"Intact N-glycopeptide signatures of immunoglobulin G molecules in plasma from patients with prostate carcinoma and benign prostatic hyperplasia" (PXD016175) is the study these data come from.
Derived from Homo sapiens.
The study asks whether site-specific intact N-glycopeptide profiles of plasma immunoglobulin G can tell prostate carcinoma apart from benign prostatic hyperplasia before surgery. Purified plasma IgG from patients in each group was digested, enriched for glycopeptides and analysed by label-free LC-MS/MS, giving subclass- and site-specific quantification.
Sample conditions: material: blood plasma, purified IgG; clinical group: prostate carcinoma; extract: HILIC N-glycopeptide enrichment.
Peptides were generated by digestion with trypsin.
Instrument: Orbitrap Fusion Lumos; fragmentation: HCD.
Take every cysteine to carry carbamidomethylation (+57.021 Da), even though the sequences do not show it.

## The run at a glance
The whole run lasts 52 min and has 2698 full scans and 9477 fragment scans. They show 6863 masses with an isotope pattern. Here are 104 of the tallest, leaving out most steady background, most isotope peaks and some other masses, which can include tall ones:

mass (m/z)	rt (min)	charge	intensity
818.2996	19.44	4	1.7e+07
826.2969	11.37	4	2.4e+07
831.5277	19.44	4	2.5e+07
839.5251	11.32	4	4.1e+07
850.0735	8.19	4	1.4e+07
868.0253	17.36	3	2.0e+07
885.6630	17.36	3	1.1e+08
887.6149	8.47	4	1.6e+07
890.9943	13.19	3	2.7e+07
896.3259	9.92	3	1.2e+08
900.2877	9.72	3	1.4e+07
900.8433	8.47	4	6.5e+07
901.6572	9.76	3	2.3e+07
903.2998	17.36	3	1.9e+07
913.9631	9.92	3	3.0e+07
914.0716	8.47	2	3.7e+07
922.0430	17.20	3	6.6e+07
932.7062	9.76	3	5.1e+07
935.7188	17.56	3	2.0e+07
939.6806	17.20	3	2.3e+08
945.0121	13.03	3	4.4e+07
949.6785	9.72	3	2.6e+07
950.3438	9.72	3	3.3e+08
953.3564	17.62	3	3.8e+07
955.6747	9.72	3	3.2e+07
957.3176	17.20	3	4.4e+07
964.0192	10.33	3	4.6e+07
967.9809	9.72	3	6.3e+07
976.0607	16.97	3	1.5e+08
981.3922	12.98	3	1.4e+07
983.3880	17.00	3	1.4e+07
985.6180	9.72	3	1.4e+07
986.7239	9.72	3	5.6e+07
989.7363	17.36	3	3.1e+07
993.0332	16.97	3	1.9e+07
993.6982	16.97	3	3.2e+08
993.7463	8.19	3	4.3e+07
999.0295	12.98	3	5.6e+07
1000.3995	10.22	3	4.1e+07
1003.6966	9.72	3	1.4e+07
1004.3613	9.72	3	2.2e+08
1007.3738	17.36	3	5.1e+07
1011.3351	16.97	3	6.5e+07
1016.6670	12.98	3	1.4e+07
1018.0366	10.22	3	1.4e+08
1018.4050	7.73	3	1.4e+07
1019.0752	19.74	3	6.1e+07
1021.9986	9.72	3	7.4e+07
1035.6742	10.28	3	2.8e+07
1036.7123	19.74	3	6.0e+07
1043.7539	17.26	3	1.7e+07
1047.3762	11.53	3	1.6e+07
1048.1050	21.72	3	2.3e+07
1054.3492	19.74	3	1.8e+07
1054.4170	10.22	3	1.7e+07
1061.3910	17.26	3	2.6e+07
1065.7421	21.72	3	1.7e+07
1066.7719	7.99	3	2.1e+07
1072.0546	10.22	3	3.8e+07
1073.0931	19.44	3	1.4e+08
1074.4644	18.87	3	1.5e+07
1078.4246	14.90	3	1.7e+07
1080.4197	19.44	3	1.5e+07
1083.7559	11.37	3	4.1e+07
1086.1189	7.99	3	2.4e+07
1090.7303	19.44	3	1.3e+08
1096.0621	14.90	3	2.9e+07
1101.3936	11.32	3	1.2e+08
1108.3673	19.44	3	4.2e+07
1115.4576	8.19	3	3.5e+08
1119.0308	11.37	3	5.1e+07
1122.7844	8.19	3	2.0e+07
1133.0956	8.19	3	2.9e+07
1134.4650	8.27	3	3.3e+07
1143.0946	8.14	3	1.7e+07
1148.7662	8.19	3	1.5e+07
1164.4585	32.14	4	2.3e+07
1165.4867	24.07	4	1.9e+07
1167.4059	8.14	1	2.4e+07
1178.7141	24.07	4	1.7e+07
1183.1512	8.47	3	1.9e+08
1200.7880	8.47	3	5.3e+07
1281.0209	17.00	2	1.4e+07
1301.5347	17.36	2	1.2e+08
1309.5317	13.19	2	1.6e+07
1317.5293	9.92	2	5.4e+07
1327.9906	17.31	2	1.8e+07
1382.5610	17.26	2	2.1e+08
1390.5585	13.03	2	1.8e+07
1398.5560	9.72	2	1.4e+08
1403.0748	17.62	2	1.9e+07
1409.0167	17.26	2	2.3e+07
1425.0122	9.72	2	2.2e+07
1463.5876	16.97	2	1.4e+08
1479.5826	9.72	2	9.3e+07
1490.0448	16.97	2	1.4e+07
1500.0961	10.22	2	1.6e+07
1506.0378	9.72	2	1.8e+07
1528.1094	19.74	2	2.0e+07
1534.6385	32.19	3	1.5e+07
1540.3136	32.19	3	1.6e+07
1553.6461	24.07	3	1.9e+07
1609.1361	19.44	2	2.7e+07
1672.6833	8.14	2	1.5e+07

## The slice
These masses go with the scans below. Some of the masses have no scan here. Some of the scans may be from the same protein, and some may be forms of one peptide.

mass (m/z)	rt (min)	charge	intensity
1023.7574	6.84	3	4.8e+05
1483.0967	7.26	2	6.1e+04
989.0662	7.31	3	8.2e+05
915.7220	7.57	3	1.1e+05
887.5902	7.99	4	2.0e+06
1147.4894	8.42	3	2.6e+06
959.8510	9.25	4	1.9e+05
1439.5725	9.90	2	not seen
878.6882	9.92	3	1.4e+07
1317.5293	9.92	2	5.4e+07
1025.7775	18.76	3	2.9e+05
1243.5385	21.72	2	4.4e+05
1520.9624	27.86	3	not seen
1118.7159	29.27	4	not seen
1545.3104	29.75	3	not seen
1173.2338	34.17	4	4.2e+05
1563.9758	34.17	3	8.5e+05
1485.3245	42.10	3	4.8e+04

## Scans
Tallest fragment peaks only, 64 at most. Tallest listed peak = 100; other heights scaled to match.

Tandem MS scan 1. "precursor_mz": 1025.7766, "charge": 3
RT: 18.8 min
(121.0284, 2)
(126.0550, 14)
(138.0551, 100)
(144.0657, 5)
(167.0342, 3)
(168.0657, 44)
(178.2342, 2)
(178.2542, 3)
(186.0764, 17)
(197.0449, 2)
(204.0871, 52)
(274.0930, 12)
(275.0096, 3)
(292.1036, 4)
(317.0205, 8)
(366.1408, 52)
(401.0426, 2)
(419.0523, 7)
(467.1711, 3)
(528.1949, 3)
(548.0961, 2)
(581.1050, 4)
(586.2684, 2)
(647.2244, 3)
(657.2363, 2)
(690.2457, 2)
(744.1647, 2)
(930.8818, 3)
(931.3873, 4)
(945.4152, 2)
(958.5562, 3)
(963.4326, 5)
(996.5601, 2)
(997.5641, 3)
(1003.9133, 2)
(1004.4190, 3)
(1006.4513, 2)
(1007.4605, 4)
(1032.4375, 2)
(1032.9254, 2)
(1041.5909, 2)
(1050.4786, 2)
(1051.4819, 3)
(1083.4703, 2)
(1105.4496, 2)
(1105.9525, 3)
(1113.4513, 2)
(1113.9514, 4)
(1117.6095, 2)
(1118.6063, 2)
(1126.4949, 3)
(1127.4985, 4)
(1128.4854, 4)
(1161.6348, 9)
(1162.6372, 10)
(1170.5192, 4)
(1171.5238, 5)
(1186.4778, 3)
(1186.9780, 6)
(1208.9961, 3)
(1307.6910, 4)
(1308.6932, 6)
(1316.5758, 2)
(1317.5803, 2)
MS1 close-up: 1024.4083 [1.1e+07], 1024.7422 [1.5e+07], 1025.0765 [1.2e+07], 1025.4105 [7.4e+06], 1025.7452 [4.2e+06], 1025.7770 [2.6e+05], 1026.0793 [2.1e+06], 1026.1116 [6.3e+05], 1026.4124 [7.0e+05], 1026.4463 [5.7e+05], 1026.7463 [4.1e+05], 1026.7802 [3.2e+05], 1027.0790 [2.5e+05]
Assignments: nothing assigned
Top hit: unassigned

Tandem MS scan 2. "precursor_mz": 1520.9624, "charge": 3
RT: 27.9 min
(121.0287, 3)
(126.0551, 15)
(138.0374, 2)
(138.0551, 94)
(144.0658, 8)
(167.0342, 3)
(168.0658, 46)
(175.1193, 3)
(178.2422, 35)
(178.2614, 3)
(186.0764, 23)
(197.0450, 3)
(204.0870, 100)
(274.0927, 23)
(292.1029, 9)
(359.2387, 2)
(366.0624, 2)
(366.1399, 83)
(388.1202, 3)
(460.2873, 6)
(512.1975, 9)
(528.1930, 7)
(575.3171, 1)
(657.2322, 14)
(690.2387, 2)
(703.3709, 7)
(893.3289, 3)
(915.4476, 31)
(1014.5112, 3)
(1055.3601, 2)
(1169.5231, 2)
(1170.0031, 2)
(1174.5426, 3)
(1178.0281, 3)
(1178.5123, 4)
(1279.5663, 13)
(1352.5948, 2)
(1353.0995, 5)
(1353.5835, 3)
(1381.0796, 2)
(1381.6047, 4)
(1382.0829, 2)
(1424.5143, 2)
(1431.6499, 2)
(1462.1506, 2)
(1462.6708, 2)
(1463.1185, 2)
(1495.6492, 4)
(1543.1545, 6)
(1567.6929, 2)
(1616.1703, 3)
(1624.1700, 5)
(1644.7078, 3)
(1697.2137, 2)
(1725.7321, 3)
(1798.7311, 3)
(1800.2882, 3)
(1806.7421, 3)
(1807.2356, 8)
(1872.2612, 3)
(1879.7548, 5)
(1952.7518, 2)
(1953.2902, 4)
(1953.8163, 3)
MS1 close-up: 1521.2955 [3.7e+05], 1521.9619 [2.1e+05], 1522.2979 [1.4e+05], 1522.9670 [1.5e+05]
Assignments: 175.1193 -> y(1) +R; 359.2387 -> y(3) +AI; 460.2873 -> y(4) +T; 575.3171 -> y(5) +D; 703.3709 -> y(6) +Q; 915.4476 -> y(8) +PD; 1014.5112 -> y(9) +V; 1174.5426 -> y(10) +C; 1495.6492 -> y(13) +SSM(+15.99); 1431.6499 -> y(13)-CH4SO; 138.0551 -> ox HexNAc fragment; 144.0658 -> ox HexNAc fragment; 168.0658 -> ox HexNAc-2H2O; 186.0764 -> ox HexNAc-H2O; 204.0870 -> ox HexNAc; 274.0927 -> ox NeuAc-H2O; 292.1029 -> ox NeuAc; 366.1399 -> ox HexHexNAc; 512.1975 -> ox HexHexNAcFuc; 528.1930 -> ox Hex2HexNAc; 657.2322 -> ox HexHexNAcNeuAc; 1178.0281 -> Y0 2+; 1279.5663 -> Y1 2+; 1352.5948 -> Y1+Fuc 2+; 1462.1506 -> Y3 2+; 1543.1545 -> Y4 2+; 1624.1700 -> Y5 2+; 1353.0995 -> Y1+Fuc 2+ M+1
Top hit: GLTFQQNASSM(+15.99)CVPDQDTAIR with an N-glycan of about 2206 Da, composition not settled
P(correct): 0.90
Source protein: Immunoglobulin heavy constant mu (IGHM, P01871) (or a close relative)

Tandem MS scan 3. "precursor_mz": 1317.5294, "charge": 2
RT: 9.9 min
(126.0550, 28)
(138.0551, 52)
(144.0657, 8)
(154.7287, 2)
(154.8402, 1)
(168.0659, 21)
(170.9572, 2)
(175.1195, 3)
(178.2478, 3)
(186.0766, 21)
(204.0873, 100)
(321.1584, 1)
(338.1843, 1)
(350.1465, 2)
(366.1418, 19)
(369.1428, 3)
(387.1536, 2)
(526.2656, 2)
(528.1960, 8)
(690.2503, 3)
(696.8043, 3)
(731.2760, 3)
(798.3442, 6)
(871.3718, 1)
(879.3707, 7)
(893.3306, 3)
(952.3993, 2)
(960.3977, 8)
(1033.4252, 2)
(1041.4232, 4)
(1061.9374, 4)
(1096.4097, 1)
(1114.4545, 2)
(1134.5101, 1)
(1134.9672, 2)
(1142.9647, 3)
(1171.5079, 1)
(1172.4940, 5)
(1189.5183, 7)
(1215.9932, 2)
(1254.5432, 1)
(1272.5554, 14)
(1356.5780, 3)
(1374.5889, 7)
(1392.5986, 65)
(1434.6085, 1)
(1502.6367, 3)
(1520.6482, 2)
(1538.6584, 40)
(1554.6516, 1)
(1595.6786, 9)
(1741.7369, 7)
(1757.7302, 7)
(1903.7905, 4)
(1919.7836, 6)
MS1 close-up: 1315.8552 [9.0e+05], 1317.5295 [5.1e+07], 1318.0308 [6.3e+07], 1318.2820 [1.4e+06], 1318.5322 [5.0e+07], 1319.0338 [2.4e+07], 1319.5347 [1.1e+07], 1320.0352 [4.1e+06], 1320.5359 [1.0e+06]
Assignments: 175.1195 -> y(1) +R; 338.1843 -> y(2) +Y; 526.2656 -> y(4) +ST; 387.1536 -> b(3) +EEQ; 321.1584 -> y(2)-NH3; 369.1428 -> b(3)-H2O; 138.0551 -> ox HexNAc fragment; 144.0657 -> ox HexNAc fragment; 168.0659 -> ox HexNAc-2H2O; 186.0766 -> ox HexNAc-H2O; 204.0873 -> ox HexNAc; 366.1418 -> ox HexHexNAc; 528.1960 -> ox Hex2HexNAc; 696.8043 -> Y1 2+; 798.3442 -> Y2 2+; 871.3718 -> Y2+Fuc 2+; 879.3707 -> Y3 2+; 960.3977 -> Y4 2+; 1041.4232 -> Y5 2+; 1189.5183 -> Y0; 1392.5986 -> Y1; 1538.6584 -> Y1+Fuc; 1595.6786 -> Y2; 1741.7369 -> Y2+Fuc; 1757.7302 -> Y3; 1919.7836 -> Y4
Top hit: EEQYN(+1444.53)STYR
P(correct): 0.90
Source protein: Immunoglobulin gamma-1 heavy chain (P0DOX5) (or a close relative)

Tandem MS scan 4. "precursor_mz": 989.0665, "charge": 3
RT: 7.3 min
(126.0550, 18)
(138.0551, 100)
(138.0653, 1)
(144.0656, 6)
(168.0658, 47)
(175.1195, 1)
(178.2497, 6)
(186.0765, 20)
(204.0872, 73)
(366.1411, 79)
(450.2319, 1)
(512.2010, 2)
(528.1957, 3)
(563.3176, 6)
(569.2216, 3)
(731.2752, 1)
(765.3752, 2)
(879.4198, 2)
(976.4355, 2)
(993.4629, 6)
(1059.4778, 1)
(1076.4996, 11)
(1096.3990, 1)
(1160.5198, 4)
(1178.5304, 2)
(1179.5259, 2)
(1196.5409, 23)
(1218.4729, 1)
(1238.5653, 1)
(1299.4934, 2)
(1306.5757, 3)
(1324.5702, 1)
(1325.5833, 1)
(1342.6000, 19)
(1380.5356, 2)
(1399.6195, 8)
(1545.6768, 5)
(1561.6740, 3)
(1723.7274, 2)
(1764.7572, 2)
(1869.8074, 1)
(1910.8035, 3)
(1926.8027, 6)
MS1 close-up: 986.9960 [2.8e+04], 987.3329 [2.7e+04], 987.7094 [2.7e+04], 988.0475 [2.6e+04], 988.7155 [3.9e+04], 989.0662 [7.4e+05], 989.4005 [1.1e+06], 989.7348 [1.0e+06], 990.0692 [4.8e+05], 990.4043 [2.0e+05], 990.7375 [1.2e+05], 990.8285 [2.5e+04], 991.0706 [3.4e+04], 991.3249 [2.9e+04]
Assignments: 175.1195 -> y(1) +R; 450.2319 -> y(4) +SST; 563.3176 -> y(5) +I; 765.3752 -> y(7) +SD; 879.4198 -> y(8) +N; 138.0551 -> ox HexNAc fragment; 144.0656 -> ox HexNAc fragment; 168.0658 -> ox HexNAc-2H2O; 186.0765 -> ox HexNAc-H2O; 204.0872 -> ox HexNAc; 366.1411 -> ox HexHexNAc; 512.2010 -> ox HexHexNAcFuc; 528.1957 -> ox Hex2HexNAc; 993.4629 -> Y0; 1196.5409 -> Y1; 1342.6000 -> Y1+Fuc; 1399.6195 -> Y2; 1545.6768 -> Y2+Fuc; 1561.6740 -> Y3; 1723.7274 -> Y4
Top hit: N(+1971.72)NSDISSTR
P(correct): 0.90
Source protein: Immunoglobulin heavy constant mu (IGHM, P01871)

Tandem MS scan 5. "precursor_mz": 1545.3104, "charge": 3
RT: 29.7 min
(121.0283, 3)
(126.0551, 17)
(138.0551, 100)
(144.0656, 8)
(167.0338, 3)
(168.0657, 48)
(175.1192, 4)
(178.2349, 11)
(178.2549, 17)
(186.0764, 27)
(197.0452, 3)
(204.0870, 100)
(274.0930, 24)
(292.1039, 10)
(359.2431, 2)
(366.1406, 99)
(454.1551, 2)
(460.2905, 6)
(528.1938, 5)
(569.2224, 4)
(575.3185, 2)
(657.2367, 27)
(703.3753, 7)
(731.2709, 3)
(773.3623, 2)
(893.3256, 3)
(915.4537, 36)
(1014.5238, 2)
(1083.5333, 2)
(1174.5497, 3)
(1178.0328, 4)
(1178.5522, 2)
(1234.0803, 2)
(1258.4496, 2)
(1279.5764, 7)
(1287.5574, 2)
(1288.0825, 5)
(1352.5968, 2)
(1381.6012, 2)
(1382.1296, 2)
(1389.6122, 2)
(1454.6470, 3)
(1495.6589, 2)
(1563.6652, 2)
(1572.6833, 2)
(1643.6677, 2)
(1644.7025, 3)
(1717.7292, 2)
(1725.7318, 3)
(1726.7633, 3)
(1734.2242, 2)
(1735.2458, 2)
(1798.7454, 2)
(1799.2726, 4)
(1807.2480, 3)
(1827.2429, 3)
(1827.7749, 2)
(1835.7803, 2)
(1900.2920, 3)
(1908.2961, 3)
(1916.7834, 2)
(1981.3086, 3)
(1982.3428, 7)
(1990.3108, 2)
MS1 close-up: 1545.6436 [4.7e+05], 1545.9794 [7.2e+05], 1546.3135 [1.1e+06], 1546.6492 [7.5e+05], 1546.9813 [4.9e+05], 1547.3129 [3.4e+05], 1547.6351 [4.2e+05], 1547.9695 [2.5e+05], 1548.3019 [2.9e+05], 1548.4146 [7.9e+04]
Assignments: 175.1192 -> y(1) +R; 359.2431 -> y(3) +AI; 460.2905 -> y(4) +T; 575.3185 -> y(5) +D; 703.3753 -> y(6) +Q; 915.4537 -> y(8) +PD; 1014.5238 -> y(9) +V; 1174.5497 -> y(10) +C; 1495.6589 -> y(13) +SSM(+15.99); 138.0551 -> ox HexNAc fragment; 144.0656 -> ox HexNAc fragment; 168.0657 -> ox HexNAc-2H2O; 186.0764 -> ox HexNAc-H2O; 204.0870 -> ox HexNAc; 274.0930 -> ox NeuAc-H2O; 292.1039 -> ox NeuAc; 366.1406 -> ox HexHexNAc; 528.1938 -> ox Hex2HexNAc; 657.2367 -> ox HexHexNAcNeuAc; 1178.0328 -> Y0 2+; 1279.5764 -> Y1 2+
Top hit: GLTFQQNASSM(+15.99)CVPDQDTAIR with an N-glycan of about 2279 Da, composition not settled
P(correct): 0.90
Source protein: Immunoglobulin heavy constant mu (IGHM, P01871) (or a close relative)

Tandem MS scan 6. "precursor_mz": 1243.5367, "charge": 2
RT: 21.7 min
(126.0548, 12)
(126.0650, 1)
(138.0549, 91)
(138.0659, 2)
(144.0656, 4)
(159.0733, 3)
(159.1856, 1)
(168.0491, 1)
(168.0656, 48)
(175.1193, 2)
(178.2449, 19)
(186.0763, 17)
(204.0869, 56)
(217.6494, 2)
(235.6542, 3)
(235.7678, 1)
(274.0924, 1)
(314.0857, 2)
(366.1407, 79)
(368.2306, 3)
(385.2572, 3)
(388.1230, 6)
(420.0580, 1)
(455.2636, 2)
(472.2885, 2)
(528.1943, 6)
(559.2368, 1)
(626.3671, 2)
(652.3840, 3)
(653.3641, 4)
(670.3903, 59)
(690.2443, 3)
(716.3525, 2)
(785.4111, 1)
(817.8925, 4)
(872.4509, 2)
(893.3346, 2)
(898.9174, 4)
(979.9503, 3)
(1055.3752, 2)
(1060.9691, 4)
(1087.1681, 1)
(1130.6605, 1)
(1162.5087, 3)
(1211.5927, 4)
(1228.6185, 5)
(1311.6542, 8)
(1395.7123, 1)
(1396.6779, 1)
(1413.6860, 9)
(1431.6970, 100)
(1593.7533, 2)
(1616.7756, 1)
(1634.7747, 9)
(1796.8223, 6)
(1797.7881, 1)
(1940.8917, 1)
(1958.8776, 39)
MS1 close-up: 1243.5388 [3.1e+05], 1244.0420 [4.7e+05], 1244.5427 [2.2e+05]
Assignments: 175.1193 -> y(1) +R; 385.2572 -> y(3) +PL; 472.2885 -> y(4) +S; 670.3903 -> y(6) +PT; 785.4111 -> y(7) +D; 872.4509 -> y(8) +S; 559.2368 -> b(5); 368.2306 -> y(3)-NH3; 455.2636 -> y(4)-NH3; 652.3840 -> y(6)-H2O; 653.3641 -> y(6)-NH3; 138.0549 -> ox HexNAc fragment; 144.0656 -> ox HexNAc fragment; 168.0656 -> ox HexNAc-2H2O; 186.0763 -> ox HexNAc-H2O; 204.0869 -> ox HexNAc; 366.1407 -> ox HexHexNAc; 528.1943 -> ox Hex2HexNAc; 716.3525 -> Y1 2+; 817.8925 -> Y2 2+; 898.9174 -> Y3 2+; 979.9503 -> Y4 2+; 1060.9691 -> Y5 2+; 1228.6185 -> Y0; 1431.6970 -> Y1; 1634.7747 -> Y2; 1796.8223 -> Y3; 1958.8776 -> Y4
Top hit: EN(+1257.45)ISDPTSPLR
P(correct): 0.90
Source protein: Immunoglobulin J chain (JCHAIN, P01591)

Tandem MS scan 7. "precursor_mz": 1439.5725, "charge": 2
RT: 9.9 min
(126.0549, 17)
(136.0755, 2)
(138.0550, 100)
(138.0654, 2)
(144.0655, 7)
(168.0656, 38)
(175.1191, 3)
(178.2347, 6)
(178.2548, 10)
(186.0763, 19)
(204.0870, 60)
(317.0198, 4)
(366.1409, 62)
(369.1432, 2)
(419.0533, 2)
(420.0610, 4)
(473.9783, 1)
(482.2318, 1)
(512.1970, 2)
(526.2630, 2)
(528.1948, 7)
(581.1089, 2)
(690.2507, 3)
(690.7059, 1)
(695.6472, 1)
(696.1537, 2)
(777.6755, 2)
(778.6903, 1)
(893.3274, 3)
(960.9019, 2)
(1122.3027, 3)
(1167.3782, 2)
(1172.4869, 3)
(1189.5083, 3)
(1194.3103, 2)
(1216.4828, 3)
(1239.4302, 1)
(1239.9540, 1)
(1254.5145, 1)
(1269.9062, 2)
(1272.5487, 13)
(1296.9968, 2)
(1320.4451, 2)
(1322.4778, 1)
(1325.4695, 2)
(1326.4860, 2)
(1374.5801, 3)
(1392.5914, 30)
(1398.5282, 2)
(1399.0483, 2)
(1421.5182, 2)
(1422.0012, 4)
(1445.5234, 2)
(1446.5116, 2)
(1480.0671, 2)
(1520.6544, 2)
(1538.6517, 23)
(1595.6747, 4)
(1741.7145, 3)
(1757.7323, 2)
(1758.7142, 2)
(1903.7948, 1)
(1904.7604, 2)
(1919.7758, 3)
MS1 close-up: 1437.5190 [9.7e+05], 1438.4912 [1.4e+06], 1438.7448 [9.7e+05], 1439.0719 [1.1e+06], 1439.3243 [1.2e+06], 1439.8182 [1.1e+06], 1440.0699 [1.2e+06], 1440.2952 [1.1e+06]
Assignments: 175.1191 -> y(1) +R; 526.2630 -> y(4) +STY; 369.1432 -> b(3)-H2O; 138.0550 -> ox HexNAc fragment; 144.0655 -> ox HexNAc fragment; 168.0656 -> ox HexNAc-2H2O; 186.0763 -> ox HexNAc-H2O; 204.0870 -> ox HexNAc; 366.1409 -> ox HexHexNAc; 528.1948 -> ox Hex2HexNAc; 1741.7145 -> Y3; 1903.7948 -> Y4; 136.0755 -> Imm-Y
Top hit: EEQFNSTYR with an N-glycan of about 1705 Da, composition not settled
P(correct): 0.90
Source protein: Immunoglobulin heavy constant gamma 4 (IGHG4, P01861)

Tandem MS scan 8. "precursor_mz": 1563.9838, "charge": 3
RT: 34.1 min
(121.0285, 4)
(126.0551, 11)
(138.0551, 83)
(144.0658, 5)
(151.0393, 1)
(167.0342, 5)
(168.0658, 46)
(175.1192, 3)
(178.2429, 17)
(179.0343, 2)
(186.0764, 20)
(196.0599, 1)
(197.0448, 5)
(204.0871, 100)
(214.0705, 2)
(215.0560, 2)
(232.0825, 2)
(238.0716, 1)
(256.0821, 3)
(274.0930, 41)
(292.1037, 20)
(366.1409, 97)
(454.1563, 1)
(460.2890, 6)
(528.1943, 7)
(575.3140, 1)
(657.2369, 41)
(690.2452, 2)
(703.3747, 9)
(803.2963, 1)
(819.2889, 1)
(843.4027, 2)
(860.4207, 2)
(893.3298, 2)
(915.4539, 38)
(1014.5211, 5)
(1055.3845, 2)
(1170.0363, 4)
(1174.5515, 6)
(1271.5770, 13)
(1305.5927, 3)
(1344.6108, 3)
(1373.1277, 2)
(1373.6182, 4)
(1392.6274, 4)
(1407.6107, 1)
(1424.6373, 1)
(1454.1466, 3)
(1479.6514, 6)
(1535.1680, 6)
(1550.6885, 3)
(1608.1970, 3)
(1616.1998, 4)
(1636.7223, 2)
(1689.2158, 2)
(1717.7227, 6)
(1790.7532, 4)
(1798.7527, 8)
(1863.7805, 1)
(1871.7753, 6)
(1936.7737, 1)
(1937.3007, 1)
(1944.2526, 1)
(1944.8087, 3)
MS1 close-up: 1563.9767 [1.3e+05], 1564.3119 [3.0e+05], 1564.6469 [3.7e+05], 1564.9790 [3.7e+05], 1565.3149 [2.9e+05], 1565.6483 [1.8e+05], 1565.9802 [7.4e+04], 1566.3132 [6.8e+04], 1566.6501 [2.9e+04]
Assignments: 175.1192 -> y(1) +R; 460.2890 -> y(4) +TAI; 575.3140 -> y(5) +D; 703.3747 -> y(6) +Q; 915.4539 -> y(8) +PD; 1014.5211 -> y(9) +V; 1174.5515 -> y(10) +C; 1305.5927 -> y(11) +M; 1392.6274 -> y(12) +S; 1479.6514 -> y(13) +S; 1550.6885 -> y(14) +A; 860.4207 -> b(8); 1424.6373 -> b(13); 1636.7223 -> b(15) +PD; 843.4027 -> b(8)-NH3; 1407.6107 -> b(13)-NH3; 138.0551 -> ox HexNAc fragment; 144.0658 -> ox HexNAc fragment; 168.0658 -> ox HexNAc-2H2O; 186.0764 -> ox HexNAc-H2O; 204.0871 -> ox HexNAc; 274.0930 -> ox NeuAc-H2O; 292.1037 -> ox NeuAc; 366.1409 -> ox HexHexNAc; 528.1943 -> ox Hex2HexNAc; 657.2369 -> ox HexHexNAcNeuAc; 1170.0363 -> Y0 2+; 1271.5770 -> Y1 2+; 1344.6108 -> Y1+Fuc 2+; 1373.1277 -> Y2 2+; 1454.1466 -> Y3 2+; 1535.1680 -> Y4 2+; 1616.1998 -> Y5 2+; 1373.6182 -> Y2 2+ M+1
Top hit: GLTFQQN(+2350.83)ASSMCVPDQDTAIR
P(correct): 0.90
Source protein: Immunoglobulin heavy constant mu (IGHM, P01871) (or a close relative)

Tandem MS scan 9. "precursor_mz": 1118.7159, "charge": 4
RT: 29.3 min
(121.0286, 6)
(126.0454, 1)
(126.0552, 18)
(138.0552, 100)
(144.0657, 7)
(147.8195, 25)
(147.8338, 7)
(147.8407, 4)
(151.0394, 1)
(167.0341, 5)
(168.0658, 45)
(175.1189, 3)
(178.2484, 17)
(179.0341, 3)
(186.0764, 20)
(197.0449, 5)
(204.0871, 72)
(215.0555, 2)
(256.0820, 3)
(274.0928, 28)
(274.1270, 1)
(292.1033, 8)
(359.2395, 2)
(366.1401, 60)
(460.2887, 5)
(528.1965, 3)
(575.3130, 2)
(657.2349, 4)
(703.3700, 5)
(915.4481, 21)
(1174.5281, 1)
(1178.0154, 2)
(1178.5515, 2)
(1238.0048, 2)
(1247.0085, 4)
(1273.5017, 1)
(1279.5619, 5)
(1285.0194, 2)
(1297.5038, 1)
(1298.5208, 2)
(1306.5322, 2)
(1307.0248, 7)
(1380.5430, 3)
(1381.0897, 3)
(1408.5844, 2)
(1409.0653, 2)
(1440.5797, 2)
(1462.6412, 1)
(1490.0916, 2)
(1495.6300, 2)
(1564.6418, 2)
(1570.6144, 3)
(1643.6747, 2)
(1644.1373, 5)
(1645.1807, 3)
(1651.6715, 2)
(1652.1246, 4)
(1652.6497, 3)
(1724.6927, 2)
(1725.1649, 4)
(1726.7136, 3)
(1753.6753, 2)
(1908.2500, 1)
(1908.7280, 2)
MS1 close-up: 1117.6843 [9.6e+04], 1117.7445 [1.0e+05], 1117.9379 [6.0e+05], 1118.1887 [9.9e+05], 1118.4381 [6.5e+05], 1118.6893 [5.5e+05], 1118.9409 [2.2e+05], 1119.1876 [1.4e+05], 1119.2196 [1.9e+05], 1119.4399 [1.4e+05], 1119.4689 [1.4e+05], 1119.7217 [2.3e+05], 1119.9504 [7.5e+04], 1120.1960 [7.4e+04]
Assignments: nothing assigned
Top hit: no reliable match

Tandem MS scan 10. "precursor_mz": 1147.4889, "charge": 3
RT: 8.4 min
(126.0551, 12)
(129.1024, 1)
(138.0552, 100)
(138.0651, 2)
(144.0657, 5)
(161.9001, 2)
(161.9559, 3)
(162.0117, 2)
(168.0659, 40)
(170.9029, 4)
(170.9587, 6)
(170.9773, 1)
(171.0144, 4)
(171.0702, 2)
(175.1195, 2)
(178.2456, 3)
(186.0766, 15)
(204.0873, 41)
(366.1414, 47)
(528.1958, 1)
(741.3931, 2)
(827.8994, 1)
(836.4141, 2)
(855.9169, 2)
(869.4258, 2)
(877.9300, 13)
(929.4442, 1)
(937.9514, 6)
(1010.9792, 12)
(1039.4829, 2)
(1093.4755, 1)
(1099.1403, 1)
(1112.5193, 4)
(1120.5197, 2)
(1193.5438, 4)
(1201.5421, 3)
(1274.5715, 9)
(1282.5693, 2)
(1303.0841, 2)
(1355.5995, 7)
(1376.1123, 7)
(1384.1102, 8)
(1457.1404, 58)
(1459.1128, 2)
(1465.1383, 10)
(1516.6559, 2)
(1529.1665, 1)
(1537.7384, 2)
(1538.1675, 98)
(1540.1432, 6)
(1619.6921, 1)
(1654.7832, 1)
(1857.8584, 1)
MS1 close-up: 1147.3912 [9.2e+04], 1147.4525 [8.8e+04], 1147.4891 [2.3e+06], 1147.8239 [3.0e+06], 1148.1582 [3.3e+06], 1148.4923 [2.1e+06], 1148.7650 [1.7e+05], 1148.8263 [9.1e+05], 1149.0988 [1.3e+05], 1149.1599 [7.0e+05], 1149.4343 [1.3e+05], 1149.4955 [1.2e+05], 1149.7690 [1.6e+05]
Assignments: nothing assigned
Top hit: none found

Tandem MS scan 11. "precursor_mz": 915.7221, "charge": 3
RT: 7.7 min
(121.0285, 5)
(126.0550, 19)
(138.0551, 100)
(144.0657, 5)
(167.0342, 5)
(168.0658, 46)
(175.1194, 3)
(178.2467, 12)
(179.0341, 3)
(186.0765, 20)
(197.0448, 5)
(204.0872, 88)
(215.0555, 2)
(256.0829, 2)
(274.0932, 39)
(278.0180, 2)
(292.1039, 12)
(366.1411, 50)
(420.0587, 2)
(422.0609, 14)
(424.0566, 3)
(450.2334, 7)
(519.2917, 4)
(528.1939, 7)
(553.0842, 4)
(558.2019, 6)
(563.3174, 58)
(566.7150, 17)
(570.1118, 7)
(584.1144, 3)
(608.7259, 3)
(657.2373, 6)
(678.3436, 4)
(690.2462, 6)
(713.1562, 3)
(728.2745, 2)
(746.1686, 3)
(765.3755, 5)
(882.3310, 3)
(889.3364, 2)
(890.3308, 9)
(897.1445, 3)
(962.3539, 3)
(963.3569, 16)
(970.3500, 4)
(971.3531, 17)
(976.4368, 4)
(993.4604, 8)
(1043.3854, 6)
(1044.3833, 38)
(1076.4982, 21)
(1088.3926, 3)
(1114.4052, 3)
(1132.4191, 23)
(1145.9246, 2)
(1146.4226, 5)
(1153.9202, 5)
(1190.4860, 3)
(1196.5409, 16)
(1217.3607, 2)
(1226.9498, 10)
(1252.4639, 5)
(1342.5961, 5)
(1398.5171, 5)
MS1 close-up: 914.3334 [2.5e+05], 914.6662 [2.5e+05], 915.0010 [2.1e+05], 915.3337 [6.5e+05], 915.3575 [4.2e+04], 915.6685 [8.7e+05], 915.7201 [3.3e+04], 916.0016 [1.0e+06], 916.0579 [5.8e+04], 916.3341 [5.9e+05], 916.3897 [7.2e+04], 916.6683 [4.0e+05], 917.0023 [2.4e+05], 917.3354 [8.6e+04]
Assignments: nothing assigned
Top hit: none found

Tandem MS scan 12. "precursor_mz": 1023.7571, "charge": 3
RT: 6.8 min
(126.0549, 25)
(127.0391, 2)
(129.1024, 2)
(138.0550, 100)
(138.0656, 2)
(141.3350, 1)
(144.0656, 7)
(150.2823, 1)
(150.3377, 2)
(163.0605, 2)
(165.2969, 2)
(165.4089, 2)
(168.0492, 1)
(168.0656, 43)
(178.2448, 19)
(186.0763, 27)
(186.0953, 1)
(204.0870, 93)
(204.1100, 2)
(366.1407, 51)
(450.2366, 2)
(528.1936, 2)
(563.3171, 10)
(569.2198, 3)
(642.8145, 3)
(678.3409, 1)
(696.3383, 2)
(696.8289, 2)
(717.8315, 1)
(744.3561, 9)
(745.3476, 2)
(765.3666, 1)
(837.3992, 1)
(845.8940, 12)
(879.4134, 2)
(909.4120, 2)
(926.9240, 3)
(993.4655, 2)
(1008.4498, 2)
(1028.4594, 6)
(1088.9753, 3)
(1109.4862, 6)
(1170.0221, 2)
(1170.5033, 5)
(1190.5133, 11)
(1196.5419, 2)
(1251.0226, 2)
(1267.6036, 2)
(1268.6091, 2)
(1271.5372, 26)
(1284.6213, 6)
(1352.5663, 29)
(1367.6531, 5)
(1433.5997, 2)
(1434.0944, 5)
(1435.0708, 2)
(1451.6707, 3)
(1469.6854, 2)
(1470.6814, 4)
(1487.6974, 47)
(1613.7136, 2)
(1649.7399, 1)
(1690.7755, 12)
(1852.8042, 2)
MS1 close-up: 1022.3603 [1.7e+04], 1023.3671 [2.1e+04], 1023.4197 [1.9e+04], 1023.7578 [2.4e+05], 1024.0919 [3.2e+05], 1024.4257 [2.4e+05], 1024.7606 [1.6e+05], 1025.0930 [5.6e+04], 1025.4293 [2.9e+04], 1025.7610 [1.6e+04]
Assignments: 450.2366 -> y(4); 563.3171 -> y(5) +I; 678.3409 -> y(6) +D; 765.3666 -> y(7) +S; 879.4134 -> y(8) +N; 993.4655 -> y(9) +N; 138.0550 -> ox HexNAc fragment; 144.0656 -> ox HexNAc fragment; 168.0656 -> ox HexNAc-2H2O; 186.0763 -> ox HexNAc-H2O; 204.0870 -> ox HexNAc; 366.1407 -> ox HexHexNAc; 528.1936 -> ox Hex2HexNAc; 642.8145 -> Y0 2+; 744.3561 -> Y1 2+; 845.8940 -> Y2 2+; 926.9240 -> Y3 2+; 1088.9753 -> Y5 2+; 1284.6213 -> Y0; 1487.6974 -> Y1; 1690.7755 -> Y2; 1852.8042 -> Y3
Top hit: YKN(+1784.63)NSDISSTR
P(correct): 0.90
Source protein: Immunoglobulin heavy constant mu (IGHM, P01871)

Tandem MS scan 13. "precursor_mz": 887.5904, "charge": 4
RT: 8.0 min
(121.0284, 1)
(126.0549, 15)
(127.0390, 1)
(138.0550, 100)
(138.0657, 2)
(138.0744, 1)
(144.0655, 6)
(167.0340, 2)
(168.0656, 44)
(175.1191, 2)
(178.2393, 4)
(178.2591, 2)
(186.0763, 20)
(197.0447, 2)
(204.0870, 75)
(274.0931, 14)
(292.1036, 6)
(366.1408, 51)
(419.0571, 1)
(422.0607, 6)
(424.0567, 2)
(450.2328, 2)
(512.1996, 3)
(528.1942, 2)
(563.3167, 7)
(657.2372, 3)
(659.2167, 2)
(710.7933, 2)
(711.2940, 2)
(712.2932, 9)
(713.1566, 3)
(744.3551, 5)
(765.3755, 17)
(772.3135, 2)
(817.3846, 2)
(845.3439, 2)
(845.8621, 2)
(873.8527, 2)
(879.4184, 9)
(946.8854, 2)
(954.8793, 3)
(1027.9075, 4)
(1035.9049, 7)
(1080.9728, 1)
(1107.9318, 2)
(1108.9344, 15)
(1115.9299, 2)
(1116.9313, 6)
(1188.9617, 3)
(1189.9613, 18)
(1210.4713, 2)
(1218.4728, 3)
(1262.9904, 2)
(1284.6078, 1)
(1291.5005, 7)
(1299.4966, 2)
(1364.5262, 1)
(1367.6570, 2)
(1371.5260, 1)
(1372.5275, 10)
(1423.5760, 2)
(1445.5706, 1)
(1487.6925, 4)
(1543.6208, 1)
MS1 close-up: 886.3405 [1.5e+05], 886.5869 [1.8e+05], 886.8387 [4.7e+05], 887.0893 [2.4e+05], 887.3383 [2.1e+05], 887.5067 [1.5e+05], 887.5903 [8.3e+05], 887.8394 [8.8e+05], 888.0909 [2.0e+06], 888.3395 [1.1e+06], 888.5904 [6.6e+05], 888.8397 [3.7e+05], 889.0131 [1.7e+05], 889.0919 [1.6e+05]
Assignments: nothing assigned
Top hit: unknown

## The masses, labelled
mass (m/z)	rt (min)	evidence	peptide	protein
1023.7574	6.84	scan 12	YKN(+1784.63)NSDISSTR	IGHM
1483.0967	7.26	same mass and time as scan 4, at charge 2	N(+1971.72)NSDISSTR	IGHM
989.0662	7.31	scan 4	N(+1971.72)NSDISSTR	IGHM
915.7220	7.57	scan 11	unknown	-
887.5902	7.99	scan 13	unknown	-
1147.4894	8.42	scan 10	unknown	-
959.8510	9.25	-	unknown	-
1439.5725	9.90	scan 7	EEQFNSTYR carrying about 1705 Da of N-glycan of unsettled composition	IGHG4
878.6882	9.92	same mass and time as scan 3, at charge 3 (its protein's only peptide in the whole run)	EEQYN(+1444.53)STYR	Immunoglobulin gamma-1 heavy chain (P0DOX5) (or a close relative) (rests on one peptide)
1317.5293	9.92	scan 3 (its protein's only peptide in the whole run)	EEQYN(+1444.53)STYR	Immunoglobulin gamma-1 heavy chain (P0DOX5) (or a close relative) (rests on one peptide)
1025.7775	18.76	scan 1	unknown	-
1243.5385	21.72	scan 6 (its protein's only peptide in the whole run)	EN(+1257.45)ISDPTSPLR	JCHAIN (rests on one peptide)
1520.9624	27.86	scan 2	GLTFQQNASSM(+15.99)CVPDQDTAIR, glycosylated (about 2206 Da of glycan, composition uncertain)	IGHM (or a close relative)
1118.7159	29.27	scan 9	unknown	-
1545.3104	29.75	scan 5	GLTFQQNASSM(+15.99)CVPDQDTAIR plus an N-glycan near 2279 Da; its composition is open	IGHM (or a close relative)
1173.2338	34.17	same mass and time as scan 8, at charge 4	GLTFQQN(+2350.83)ASSMCVPDQDTAIR	IGHM (or a close relative)
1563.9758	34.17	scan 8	GLTFQQN(+2350.83)ASSMCVPDQDTAIR	IGHM (or a close relative)
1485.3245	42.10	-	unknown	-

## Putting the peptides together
- Scans 2, 4, 5, 8 and 12: 3 peptides of Immunoglobulin heavy constant mu (IGHM, P01871). These scans cover residues 44-54 and 203-223 of its 474 residues. 1 of the peptides could also come from a close relative.